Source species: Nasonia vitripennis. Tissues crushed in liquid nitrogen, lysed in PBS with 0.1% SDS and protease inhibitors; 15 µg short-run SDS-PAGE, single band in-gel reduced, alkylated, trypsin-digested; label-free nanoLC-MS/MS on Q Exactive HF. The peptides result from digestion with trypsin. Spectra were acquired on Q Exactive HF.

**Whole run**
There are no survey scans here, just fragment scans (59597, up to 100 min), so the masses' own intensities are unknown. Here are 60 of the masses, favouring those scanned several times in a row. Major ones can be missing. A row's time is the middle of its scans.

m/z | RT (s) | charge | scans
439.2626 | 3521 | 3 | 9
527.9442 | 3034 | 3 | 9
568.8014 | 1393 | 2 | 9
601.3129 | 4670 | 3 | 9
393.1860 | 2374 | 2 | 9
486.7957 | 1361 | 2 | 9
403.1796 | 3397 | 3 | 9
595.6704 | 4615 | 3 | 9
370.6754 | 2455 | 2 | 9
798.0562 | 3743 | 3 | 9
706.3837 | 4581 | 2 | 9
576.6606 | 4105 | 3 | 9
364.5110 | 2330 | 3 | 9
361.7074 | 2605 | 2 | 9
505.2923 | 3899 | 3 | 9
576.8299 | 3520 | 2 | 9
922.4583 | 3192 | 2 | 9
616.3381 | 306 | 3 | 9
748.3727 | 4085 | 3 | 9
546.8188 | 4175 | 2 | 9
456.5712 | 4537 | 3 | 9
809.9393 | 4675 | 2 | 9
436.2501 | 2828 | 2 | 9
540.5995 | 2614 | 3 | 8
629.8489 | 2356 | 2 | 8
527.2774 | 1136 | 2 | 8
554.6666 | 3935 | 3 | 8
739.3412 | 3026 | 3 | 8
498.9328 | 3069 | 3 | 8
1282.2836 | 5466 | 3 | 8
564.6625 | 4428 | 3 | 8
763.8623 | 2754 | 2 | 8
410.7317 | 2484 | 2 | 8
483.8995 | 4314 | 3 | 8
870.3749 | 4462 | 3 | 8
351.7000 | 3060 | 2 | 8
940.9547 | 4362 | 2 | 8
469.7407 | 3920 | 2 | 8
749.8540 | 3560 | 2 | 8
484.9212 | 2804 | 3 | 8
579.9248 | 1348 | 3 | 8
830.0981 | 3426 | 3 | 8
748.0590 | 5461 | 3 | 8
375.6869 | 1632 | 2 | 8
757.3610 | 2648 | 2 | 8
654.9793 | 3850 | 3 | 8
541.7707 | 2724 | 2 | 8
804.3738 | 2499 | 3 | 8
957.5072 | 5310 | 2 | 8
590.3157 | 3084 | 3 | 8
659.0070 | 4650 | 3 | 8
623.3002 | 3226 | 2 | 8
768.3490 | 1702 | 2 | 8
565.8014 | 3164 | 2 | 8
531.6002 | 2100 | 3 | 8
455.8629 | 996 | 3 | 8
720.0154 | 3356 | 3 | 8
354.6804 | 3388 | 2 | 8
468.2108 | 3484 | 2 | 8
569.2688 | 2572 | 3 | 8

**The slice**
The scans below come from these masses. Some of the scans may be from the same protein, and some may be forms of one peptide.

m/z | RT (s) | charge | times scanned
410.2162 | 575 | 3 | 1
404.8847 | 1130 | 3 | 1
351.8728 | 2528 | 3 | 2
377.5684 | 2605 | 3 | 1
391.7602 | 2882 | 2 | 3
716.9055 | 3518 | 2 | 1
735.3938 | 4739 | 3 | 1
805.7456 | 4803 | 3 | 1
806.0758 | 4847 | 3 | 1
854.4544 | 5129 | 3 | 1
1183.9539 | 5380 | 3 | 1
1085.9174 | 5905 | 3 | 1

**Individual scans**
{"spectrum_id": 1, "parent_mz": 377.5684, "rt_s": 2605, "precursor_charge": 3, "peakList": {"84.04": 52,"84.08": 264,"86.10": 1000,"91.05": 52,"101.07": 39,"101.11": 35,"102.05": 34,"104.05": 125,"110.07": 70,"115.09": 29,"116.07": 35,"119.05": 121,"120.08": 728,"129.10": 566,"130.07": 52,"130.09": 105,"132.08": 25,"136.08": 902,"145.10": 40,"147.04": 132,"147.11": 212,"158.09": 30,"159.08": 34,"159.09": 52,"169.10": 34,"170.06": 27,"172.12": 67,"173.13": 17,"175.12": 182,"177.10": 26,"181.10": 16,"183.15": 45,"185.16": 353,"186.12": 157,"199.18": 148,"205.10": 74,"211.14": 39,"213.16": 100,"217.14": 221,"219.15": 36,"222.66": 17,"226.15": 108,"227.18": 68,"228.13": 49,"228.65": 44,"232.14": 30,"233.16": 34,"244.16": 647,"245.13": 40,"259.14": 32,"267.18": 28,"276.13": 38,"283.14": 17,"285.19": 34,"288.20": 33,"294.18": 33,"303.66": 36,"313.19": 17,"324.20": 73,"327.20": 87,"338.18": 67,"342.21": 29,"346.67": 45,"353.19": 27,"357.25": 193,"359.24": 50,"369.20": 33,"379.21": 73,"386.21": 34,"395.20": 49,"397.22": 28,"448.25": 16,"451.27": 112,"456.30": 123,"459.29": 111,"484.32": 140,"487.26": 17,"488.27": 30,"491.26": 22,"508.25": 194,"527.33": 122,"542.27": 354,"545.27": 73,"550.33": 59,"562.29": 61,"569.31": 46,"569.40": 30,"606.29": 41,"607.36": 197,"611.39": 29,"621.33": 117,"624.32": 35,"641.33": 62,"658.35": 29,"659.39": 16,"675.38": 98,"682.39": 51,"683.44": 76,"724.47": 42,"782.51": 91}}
Interpretation: YGKVNLVLPK 99%
From: phosphoserine transaminase (100116064, A0A7M7LLB6)
Marked peaks: 147.11: y1+ +K, 244.16: y2+ +P, 357.25: y3+ +L, 569.40: y5+ +LV, 683.44: y6+ +N, 782.51: y7+ +V, 484.32: y9++ +GK, 448.25: b4+, 562.29: b5+ +N, 675.38: b6+ +L, 129.10: y1-H2O+, 130.09: y1-NH3+, 226.15: y2-H2O+, 545.27: b5-NH3+, 658.35: b6-NH3+, 285.19: int. GKV, 327.20: int. VNL, 342.21: int. KVN, 84.08: K-NH3 immonium, 86.10: L/I immonium, 101.11: K immonium, 136.08: Y immonium

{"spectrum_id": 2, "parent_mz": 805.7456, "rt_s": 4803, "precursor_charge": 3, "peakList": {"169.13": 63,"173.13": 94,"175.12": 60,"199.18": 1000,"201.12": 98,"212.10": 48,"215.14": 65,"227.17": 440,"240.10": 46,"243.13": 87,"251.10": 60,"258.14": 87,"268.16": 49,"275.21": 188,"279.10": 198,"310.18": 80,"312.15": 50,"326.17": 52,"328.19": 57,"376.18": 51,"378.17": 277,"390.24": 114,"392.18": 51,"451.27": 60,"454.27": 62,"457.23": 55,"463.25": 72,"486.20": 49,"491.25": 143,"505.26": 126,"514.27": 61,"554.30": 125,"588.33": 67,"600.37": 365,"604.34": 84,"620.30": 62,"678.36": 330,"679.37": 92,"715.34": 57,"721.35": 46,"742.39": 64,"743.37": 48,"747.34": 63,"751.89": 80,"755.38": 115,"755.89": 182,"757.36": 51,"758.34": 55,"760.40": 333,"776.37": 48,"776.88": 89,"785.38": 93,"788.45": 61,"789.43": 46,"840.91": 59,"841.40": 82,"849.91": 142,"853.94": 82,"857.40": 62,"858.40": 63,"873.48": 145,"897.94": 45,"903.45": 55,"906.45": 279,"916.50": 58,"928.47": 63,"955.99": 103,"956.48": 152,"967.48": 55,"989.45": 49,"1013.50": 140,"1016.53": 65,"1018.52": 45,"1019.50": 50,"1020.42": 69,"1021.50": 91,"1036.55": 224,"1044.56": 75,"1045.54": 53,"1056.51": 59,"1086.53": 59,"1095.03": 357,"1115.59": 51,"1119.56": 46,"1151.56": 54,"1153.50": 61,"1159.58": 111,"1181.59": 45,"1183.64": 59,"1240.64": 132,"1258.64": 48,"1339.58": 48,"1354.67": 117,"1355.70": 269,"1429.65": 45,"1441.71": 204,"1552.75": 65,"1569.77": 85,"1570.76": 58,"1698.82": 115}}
Interpretation: LIYDVIEQSNGFYIC[Carbamidomethyl]PIDKK 99%
From: phosphoserine transaminase (100116064, A0A7M7LLB6)
Marked peaks: 275.21: y2+ +KK, 600.37: y5+ +PID, 760.40: y6+ +C[Carbamidomethyl], 873.48: y7+ +I, 1036.55: y8+ +Y, 1240.64: y10+ +GF, 1354.67: y11+ +N, 1441.71: y12+ +S, 721.35: y12++, 1569.77: y13+ +Q, 785.38: y13++, 1698.82: y14+ +E, 849.91: y14++, 906.45: y15++ +I, 955.99: y16++ +V, 1013.50: y17++ +D, 1095.03: y18++ +Y, 1151.56: y19++ +I, 227.17: b2+ +LI, 390.24: b3+ +Y, 505.26: b4+ +D, 604.34: b5+ +V, 742.39: y6-H2O+, 743.37: y6-NH3+, 1552.75: y13-NH3+, 776.88: y13-NH3++, 840.91: y14-H2O++, 841.40: y14-NH3++, 897.94: y15-NH3++, 1086.53: y18-NH3++, 199.18: a2+, 215.14: int. IE-CO, 243.13: int. IE, 251.10: int. YD-CO, 279.10: int. YD, 326.17: int. PID, 328.19: int. DVI, 378.17: int. YDV, 392.18: int. IYD, 454.27: int. PIDK, 486.20: int. C[Carbamidomethyl]PID, 491.25: int. IYDV

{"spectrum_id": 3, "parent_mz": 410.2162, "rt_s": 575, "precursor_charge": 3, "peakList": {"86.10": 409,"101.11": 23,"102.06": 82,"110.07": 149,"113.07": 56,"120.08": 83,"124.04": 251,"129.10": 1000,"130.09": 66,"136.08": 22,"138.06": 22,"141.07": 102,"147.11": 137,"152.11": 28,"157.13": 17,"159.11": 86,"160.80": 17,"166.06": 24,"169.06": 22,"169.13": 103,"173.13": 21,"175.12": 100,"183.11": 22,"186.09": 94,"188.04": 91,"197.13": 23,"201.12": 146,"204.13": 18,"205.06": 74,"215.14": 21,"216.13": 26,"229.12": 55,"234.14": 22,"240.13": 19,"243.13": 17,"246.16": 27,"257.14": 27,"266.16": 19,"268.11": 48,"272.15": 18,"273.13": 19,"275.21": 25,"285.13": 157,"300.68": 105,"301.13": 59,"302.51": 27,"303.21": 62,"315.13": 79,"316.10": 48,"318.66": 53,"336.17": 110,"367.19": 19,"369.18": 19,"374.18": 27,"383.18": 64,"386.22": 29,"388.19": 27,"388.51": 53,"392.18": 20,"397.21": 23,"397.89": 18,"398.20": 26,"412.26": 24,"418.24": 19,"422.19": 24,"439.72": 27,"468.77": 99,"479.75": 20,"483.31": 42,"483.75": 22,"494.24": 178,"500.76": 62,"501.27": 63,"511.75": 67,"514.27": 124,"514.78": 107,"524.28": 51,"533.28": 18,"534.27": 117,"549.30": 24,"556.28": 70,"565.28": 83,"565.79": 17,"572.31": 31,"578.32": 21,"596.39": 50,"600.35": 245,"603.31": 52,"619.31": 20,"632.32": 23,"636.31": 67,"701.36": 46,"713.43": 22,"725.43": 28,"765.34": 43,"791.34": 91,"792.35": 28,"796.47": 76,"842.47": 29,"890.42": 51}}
Interpretation: VEGM[Oxidation]AELAHKK 99%
From: phosphoserine transaminase (100116064, A0A7M7LLB6)
Marked peaks: 147.11: y1+ +K, 275.21: y2+ +K, 412.26: y3+ +H, 483.31: y4+ +A, 596.39: y5+ +L, 725.43: y6+ +E, 796.47: y7+ +A, 500.76: y9++ +GM[Oxidation], 565.28: y10++ +E, 229.12: b2+ +VE, 129.10: y1-H2O+, 130.09: y1-NH3+, 468.77: y9-CH4SO++, 556.28: y10-H2O++, 201.12: a2+, 86.10: L/I immonium, 101.11: K immonium, 102.06: E immonium, 110.07: H immonium

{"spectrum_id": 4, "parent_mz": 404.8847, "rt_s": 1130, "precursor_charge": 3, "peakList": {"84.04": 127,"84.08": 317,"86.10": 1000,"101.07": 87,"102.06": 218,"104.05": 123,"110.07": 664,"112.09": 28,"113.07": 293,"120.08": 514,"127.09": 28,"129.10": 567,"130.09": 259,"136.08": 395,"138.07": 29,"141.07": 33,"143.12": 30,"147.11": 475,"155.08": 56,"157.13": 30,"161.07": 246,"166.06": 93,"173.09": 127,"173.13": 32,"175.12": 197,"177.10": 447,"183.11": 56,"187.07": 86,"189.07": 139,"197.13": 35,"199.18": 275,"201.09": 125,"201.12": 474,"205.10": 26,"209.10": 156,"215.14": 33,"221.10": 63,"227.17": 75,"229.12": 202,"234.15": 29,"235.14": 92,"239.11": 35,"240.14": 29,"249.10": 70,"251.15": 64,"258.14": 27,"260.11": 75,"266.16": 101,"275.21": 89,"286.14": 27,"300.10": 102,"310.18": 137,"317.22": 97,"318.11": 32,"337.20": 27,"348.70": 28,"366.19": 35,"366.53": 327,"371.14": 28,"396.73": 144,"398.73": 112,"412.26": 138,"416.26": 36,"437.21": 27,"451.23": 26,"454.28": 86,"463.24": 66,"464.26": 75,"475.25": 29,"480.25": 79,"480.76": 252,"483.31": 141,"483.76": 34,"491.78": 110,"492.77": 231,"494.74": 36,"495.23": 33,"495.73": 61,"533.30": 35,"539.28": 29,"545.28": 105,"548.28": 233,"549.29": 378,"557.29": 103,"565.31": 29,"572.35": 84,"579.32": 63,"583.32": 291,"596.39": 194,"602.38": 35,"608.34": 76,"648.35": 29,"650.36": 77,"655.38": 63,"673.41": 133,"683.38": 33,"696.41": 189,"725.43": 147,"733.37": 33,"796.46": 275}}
Compared with scan 3, the neutral mass is about 15.99 Da lighter. Shared peaks include that scan's b2+, y1+, y2+, y3+, y4+, y5+, y6+ and y7+. Shifted by that mass, divided by the ion's charge: that scan's y9++ to 492.77, y10++ to 557.29.
Interpretation: VEGMAELAHKK 99%
From: phosphoserine transaminase (100116064, A0A7M7LLB6)
Marked peaks: 147.11: y1+ +K, 275.21: y2+ +K, 412.26: y3+ +H, 483.31: y4+ +A, 596.39: y5+ +L, 725.43: y6+ +E, 796.46: y7+ +A, 398.73: y7++, 464.26: y8++ +M, 492.77: y9++ +G, 557.29: y10++ +E, 229.12: b2+ +VE, 286.14: b3+ +G, 129.10: y1-H2O+, 130.09: y1-NH3+, 483.76: y9-H2O++, 548.28: y10-H2O++, 201.12: a2+, 258.14: a3+, 260.11: int. GMA, 300.10: int. EGM-H2O, 318.11: int. EGM, 337.20: int. AHK, 451.23: int. ELAH, 84.04: E-H2O immonium, 84.08: K-NH3 immonium, 86.10: L/I immonium, 102.06: E immonium, 104.05: M immonium, 110.07: H immonium

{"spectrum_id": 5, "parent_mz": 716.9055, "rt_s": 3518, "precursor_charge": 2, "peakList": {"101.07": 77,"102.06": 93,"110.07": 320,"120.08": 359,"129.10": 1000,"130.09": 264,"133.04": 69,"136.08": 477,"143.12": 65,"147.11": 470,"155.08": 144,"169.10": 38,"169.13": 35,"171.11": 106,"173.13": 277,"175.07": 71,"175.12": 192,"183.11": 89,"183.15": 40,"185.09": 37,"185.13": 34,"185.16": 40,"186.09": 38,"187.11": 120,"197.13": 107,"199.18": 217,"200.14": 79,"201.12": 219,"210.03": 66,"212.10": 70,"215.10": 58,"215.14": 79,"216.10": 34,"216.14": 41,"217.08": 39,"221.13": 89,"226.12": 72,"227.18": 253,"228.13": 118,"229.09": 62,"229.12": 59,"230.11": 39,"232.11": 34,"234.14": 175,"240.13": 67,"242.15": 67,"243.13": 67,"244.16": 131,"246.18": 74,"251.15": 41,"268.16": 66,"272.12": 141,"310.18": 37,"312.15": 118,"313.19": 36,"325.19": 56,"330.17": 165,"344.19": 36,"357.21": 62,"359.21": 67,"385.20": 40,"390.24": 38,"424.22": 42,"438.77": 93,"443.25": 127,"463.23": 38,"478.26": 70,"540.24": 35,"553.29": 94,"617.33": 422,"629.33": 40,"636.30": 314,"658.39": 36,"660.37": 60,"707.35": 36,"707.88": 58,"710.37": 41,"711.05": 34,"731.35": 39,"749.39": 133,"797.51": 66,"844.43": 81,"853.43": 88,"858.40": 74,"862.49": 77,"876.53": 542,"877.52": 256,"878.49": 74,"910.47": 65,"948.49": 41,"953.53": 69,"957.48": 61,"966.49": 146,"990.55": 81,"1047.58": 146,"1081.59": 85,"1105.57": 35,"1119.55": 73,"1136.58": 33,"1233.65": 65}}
Interpretation: LSELLKIPDNYK 99%
From: phosphoserine transaminase (100116064, A0A7M7LLB6)
Marked peaks: 147.11: y1+ +K, 310.18: y2+ +Y, 424.22: y3+ +N, 636.30: y5+ +PD, 749.39: y6+ +I, 990.55: y8+ +LK, 660.37: y11++ +SEL, 201.12: b2+ +LS, 330.17: b3+ +E, 443.25: b4+ +L, 797.51: b7+ +LKI, 129.10: y1-H2O+, 130.09: y1-NH3+, 183.11: b2-H2O+, 312.15: b3-H2O+, 173.13: a2+, 102.06: E immonium, 136.08: Y immonium

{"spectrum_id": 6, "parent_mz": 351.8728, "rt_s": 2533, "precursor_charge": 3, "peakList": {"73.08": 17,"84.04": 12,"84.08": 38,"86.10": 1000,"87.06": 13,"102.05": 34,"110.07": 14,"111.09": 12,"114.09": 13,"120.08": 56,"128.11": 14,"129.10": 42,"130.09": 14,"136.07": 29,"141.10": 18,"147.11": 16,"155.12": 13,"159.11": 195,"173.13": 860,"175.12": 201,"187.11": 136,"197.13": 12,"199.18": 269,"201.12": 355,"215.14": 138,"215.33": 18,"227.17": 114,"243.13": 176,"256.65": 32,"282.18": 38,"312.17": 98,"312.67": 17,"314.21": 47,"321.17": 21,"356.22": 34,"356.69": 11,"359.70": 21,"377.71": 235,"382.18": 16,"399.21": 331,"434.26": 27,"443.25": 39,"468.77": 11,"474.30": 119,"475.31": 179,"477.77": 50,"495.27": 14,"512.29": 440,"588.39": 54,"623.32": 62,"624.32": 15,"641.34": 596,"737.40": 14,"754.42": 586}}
Interpretation: VSILEISHR 99%
From: phosphoserine transaminase (100116064, A0A7M7LLB6)
Marked peaks: 175.12: y1+ +R, 399.21: y3+ +SH, 512.29: y4+ +I, 256.65: y4++, 641.34: y5+ +E, 321.17: y5++, 754.42: y6+ +L, 377.71: y6++, 434.26: y7++ +I, 477.77: y8++ +S, 187.11: b2+ +VS, 382.18: y3-NH3+, 495.27: y4-NH3+, 623.32: y5-H2O+, 468.77: y8-H2O++, 282.18: b3-H2O+, 159.11: a2+, 173.13: int. SI-CO, 199.18: int. IL-CO, 201.12: int. SI, 215.14: int. LE-CO, 227.17: int. IL, 243.13: int. LE, 314.21: int. SIL, 356.22: int. ILE, 443.25: int. SILE, 84.04: E-H2O immonium, 86.10: L/I immonium, 102.05: E immonium, 110.07: H immonium

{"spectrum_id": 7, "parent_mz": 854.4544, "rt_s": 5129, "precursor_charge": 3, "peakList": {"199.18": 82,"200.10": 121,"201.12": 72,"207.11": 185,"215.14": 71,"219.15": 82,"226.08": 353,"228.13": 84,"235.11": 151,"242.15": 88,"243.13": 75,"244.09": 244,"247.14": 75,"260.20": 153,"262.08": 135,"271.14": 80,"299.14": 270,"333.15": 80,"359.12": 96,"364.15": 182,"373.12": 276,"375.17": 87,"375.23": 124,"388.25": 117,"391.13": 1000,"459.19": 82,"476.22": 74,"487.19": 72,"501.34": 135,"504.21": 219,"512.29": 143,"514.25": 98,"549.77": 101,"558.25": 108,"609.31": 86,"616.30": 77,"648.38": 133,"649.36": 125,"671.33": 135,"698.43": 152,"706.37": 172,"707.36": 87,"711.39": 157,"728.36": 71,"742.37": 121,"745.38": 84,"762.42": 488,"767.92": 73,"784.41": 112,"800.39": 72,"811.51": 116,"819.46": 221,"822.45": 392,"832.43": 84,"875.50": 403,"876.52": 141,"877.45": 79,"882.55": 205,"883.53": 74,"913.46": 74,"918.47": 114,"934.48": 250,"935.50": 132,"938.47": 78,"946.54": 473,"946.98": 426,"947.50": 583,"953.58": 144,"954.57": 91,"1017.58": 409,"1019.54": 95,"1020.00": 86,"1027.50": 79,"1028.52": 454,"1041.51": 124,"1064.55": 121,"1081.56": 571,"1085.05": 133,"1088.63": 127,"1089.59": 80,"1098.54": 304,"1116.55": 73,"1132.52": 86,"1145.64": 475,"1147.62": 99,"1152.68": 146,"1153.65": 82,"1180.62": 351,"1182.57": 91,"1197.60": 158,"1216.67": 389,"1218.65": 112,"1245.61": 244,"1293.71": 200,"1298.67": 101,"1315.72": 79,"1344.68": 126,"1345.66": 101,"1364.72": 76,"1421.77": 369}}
Interpretation: IKNDEALENAFVAGAAALNM[Oxidation]LQLK at M+1 99%
From: phosphoserine transaminase (100116064, A0A7M7LLB6)
Marked peaks: 260.20: y2+ +LK, 388.25: y3+ +Q, 501.34: y4+ +L, 648.38: y5+ +M[Oxidation], 762.42: y6+ +N, 875.50: y7+ +L, 946.54: y8+ +A, 1017.58: y9+ +A, 1088.63: y10+ +A, 1145.64: y11+ +G, 1216.67: y12+ +A, 1315.72: y13+ +V, 671.33: b6+, 784.41: b7+ +L, 913.46: b8+ +E, 1027.50: b9+ +N, 514.25: b9++, 1098.54: b10+ +A, 549.77: b10++, 1245.61: b11+ +F, 1344.68: b12+ +V, 745.38: y6-NH3+, 953.58: y9-CH4SO+, 1152.68: y12-CH4SO+, 728.36: b14-NH3++, 200.10: int. AGA, 228.13: int. VAG, 271.14: int. AGAA, 333.15: int. NAF, 359.12: int. NDE, 375.17: int. LNM[Oxidation]

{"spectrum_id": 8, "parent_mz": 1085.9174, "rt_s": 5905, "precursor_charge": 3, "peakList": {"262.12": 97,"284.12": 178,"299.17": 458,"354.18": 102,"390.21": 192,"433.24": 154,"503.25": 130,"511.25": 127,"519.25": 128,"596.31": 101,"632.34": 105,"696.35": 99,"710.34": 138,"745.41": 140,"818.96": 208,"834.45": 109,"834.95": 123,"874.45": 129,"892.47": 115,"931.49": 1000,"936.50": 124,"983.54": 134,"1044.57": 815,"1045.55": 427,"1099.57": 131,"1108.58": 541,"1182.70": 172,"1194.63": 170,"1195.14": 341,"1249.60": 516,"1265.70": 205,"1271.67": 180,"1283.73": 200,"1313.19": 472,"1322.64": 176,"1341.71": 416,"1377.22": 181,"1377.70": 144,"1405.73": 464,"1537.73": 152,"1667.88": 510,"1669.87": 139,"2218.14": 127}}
Interpretation: AINFGAGPAQLPLEVLKDVQEELLNYANTK 90%
From: phosphoserine transaminase (100116064, A0A7M7LLB6)
Marked peaks: 433.24: y4+, 596.31: y5+ +Y, 710.34: y6+ +N, 936.50: y8+ +LL, 1322.64: y11+ +QEE, 1108.58: y19++, 1313.19: y23++, 1341.71: y24++ +G, 1377.22: y25++ +A, 1405.73: y26++ +G, 299.17: b3+ +AIN, 503.25: b5+ +FG, 1099.57: y19-H2O++

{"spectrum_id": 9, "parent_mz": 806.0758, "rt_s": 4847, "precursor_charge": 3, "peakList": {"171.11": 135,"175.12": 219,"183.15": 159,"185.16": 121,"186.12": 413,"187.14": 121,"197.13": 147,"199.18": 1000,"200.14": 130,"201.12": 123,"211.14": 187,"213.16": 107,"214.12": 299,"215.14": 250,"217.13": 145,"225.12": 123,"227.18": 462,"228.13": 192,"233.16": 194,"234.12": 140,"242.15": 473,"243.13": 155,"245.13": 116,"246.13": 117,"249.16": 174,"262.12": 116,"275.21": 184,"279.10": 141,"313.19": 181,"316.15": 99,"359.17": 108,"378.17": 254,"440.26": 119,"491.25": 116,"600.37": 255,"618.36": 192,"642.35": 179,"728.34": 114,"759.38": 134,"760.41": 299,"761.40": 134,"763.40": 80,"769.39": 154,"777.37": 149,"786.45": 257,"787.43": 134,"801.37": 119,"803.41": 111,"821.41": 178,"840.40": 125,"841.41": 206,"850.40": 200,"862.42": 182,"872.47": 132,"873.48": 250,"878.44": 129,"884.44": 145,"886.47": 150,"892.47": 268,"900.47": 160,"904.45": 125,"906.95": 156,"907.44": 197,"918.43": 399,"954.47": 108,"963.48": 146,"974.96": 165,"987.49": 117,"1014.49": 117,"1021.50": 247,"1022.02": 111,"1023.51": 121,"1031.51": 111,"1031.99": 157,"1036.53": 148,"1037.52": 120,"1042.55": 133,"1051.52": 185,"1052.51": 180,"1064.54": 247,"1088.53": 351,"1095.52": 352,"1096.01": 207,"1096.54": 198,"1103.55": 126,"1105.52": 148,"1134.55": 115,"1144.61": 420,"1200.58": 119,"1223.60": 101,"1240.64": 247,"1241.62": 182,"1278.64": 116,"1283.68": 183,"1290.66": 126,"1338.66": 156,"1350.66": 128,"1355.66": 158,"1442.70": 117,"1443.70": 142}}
Against scan 2, the neutral mass is about 0.99 Da heavier. The peaks in common include scan 2's b2+, y2+, y5+, y6+, y7+ and y10+. Shifted by that mass, divided by the ion's charge: scan 2's y11+ to 1355.66, y12+ to 1442.70, y14++ to 850.40, y15++ to 906.95, y18++ to 1095.52.
Interpretation: LIYDVIEQSN[Deamidated]GFYIC[Carbamidomethyl]PIDKK 90%
From: phosphoserine transaminase (100116064, A0A7M7LLB6)
Marked peaks: 275.21: y2+ +KK, 600.37: y5+ +PID, 760.41: y6+ +C[Carbamidomethyl], 873.48: y7+ +I, 1240.64: y10+ +GFY, 1355.66: y11+ +N[Deamidated], 1442.70: y12+ +S, 850.40: y14++ +EQ, 906.95: y15++ +I, 1095.52: y18++ +YDV, 227.18: b2+ +LI, 1223.60: y10-NH3+, 777.37: y13-NH3++, 841.41: y14-H2O++, 199.18: a2+, 378.17: int. YDV, 491.25: int. IYDV, 907.44: y15++ 13C, 1443.70: y12+ 13C

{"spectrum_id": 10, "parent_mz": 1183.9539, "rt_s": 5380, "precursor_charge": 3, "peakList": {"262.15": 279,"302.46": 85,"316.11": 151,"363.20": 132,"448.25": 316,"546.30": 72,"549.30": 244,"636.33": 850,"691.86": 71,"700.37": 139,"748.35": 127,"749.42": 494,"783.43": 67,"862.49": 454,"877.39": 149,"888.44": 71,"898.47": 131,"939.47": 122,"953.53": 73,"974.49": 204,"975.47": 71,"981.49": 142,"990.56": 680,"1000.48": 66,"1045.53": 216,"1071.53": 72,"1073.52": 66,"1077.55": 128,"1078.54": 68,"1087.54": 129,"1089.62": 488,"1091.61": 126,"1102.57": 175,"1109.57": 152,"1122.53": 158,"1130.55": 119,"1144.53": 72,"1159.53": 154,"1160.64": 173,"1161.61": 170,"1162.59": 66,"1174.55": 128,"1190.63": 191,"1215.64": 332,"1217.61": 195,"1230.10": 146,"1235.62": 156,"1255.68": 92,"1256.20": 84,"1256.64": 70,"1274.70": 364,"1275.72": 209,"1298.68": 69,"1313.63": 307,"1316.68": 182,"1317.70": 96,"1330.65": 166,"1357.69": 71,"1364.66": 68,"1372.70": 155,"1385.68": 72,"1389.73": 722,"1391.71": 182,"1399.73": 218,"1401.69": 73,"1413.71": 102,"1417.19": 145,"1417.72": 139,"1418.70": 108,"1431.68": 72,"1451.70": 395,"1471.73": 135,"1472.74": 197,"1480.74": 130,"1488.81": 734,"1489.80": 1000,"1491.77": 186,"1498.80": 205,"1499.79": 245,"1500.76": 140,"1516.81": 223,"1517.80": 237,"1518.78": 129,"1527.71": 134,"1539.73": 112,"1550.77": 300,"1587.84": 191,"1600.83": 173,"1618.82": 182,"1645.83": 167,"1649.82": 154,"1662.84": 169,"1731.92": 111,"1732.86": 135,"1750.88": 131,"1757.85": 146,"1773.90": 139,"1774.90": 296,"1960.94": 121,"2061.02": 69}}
Interpretation: VSLFLSHNFGLTTVEEGEVVDNAVQLLSTSVSR at M+2 99%
From: THAP4-like heme-binding domain-containing protein (A0A7M7QUU5)
Marked peaks: 262.15: y2+ +SR, 448.25: y4+ +SV, 549.30: y5+ +T, 636.33: y6+ +S, 749.42: y7+ +L, 862.49: y8+ +L, 990.56: y9+ +Q, 1089.62: y10+ +V, 1160.64: y11+ +A, 1274.70: y12+ +N, 1389.73: y13+ +D, 1488.81: y14+ +V, 1587.84: y15+ +V, 1773.90: y17+ +GE, 898.47: b8+, 1045.53: b9+ +F, 1102.57: b10+ +G, 1215.64: b11+ +L, 1316.68: b12+ +T, 1417.72: b13+ +T, 1516.81: b14+ +V, 1645.83: b15+ +E, 1774.90: b16+ +E, 1960.94: b18+ +GE, 1230.10: b23++, 1550.77: b29++, 1372.70: y13-NH3+, 1298.68: b12-H2O+, 1399.73: b13-H2O+, 700.37: b13-H2O++, 1498.80: b14-H2O+, 1499.79: b14-NH3+, 1757.85: b16-NH3+, 1071.53: b20-NH3++, 1391.71: b26-NH3++, 1491.77: b28-NH3++, 316.11: int. EEG, 1489.80: y14+ 13C, 1517.80: b14+ 13C

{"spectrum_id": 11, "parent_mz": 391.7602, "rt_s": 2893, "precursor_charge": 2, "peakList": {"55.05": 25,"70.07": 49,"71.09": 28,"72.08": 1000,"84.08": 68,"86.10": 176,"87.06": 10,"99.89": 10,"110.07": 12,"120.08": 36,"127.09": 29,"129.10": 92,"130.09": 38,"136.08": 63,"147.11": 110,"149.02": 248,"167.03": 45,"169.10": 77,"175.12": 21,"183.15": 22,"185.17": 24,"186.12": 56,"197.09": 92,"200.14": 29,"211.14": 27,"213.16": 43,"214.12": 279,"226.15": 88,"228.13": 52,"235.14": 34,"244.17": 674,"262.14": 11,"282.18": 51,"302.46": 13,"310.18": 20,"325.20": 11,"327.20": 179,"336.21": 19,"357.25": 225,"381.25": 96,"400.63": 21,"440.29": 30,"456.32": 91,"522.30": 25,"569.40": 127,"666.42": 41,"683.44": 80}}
Relative to scan 1, the neutral mass is about 348.18 Da lighter. Recurring here: scan 1's y1+, y2+, y3+, y5+ and y6+. Shifted by that mass: that scan's b5+ to 214.12 (b2+ here), b6+ to 327.20 (b3+ here).
Interpretation: VNLVLPK 99%
From: phosphoserine transaminase (100116064, A0A7M7LLB6)
Marked peaks: 147.11: y1+ +K, 244.17: y2+ +P, 357.25: y3+ +L, 456.32: y4+ +V, 569.40: y5+ +L, 683.44: y6+ +N, 214.12: b2+ +VN, 327.20: b3+ +L, 129.10: y1-H2O+, 130.09: y1-NH3+, 226.15: y2-H2O+, 666.42: y6-NH3+, 197.09: b2-NH3+, 310.18: b3-NH3+, 186.12: a2+, 183.15: int. LP-CO, 185.17: int. LV-CO, 200.14: int. NL-CO, 211.14: int. LP, 213.16: int. LV, 228.13: int. NL, 440.29: int. NLVL, 70.07: P immonium, 72.08: V immonium, 84.08: K-NH3 immonium, 86.10: L/I immonium, 87.06: N immonium

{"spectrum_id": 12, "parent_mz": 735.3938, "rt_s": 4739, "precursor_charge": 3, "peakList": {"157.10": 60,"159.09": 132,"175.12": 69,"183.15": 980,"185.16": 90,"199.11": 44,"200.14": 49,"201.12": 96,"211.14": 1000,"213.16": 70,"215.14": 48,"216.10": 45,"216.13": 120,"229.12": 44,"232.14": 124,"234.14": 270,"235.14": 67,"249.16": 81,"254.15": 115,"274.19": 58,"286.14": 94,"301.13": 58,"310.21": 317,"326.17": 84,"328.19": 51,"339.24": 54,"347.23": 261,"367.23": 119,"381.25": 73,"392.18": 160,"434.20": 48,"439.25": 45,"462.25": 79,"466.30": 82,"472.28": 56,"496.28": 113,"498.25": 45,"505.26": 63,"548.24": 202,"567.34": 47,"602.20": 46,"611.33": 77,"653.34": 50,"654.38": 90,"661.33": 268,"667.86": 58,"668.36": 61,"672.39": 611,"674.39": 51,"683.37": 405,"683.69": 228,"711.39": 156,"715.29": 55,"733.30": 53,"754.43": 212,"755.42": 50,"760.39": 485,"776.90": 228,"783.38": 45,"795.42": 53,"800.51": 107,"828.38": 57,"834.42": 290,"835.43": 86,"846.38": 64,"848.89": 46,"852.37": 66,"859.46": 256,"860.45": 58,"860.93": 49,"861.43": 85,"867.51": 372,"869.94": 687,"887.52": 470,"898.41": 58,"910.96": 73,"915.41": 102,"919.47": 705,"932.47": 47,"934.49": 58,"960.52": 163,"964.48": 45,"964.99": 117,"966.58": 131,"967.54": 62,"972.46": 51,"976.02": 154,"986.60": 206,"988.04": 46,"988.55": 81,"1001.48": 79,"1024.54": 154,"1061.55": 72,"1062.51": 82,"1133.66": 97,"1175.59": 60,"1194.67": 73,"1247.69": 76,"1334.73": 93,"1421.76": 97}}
Interpretation: GVPLVADMSSNFVSKPLDISK 99%
From: phosphoserine transaminase (100116064, A0A7M7LLB6)
Marked peaks: 234.14: y2+ +SK, 347.23: y3+ +I, 462.25: y4+ +D, 672.39: y6+ +PL, 887.52: y8+ +SK, 986.60: y9+ +V, 1133.66: y10+ +F, 567.34: y10++, 1247.69: y11+ +N, 1334.73: y12+ +S, 667.86: y12++, 1421.76: y13+ +S, 711.39: y13++, 776.90: y14++ +M, 834.42: y15++ +D, 869.94: y16++ +A, 919.47: y17++ +V, 976.02: y18++ +L, 1024.54: y19++ +P, 157.10: b2+ +GV, 254.15: b3+ +P, 367.23: b4+ +L, 466.30: b5+ +V, 216.13: y2-H2O+, 654.38: y6-H2O+, 328.19: y6-NH3++, 860.93: y16-H2O++, 861.43: y16-NH3++, 910.96: y17-NH3++, 339.24: a4+, 286.14: int. VAD, 310.21: int. VPL, 326.17: int. PLD, 381.25: int. PLVA, 439.25: int. PLDI, 496.28: int. PLVAD, 668.36: y12++ 13C
Likely co-fragmented peptide: ESSNSDIIWNTTVVINSDGR [z=3] - 175.12: y1+, 232.14: y2+, 434.20: y4+, 548.24: y5+, 661.33: y6+, 733.30: b7+, 760.39: y7+, 846.38: b8+, 859.46: y8+, 960.52: y9+, 1061.55: y10+

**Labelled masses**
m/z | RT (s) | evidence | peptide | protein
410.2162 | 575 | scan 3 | VEGM[Oxidation]AELAHKK | phosphoserine transaminase (A0A7M7LLB6)
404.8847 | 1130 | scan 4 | VEGMAELAHKK | phosphoserine transaminase (A0A7M7LLB6)
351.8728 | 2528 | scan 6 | VSILEISHR | phosphoserine transaminase (A0A7M7LLB6)
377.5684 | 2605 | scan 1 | YGKVNLVLPK | phosphoserine transaminase (A0A7M7LLB6)
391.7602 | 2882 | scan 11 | VNLVLPK | phosphoserine transaminase (A0A7M7LLB6)
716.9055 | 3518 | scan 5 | LSELLKIPDNYK | phosphoserine transaminase (A0A7M7LLB6)
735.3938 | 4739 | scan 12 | GVPLVADMSSNFVSKPLDISK | phosphoserine transaminase (A0A7M7LLB6)
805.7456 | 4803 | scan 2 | LIYDVIEQSNGFYIC[Carbamidomethyl]PIDKK | phosphoserine transaminase (A0A7M7LLB6)
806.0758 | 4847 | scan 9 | LIYDVIEQSN[Deamidated]GFYIC[Carbamidomethyl]PIDKK | phosphoserine transaminase (A0A7M7LLB6)
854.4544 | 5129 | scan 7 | IKNDEALENAFVAGAAALNM[Oxidation]LQLK at M+1 | phosphoserine transaminase (A0A7M7LLB6)
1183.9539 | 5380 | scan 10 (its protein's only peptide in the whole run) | VSLFLSHNFGLTTVEEGEVVDNAVQLLSTSVSR at M+2 | THAP4-like heme-binding domain-containing protein (A0A7M7QUU5) (rests on one peptide)
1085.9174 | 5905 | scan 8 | AINFGAGPAQLPLEVLKDVQEELLNYANTK | phosphoserine transaminase (A0A7M7LLB6)

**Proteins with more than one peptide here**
- Scans 1, 2, 3, 4, 5, 6, 7, 8, 9, 11 and 12: 9 peptides of phosphoserine transaminase (100116064, A0A7M7LLB6). These scans cover residues 9-47, 62-73, 117-126, 169-189, 263-273, 276-295 and 306-329 of its 366 residues.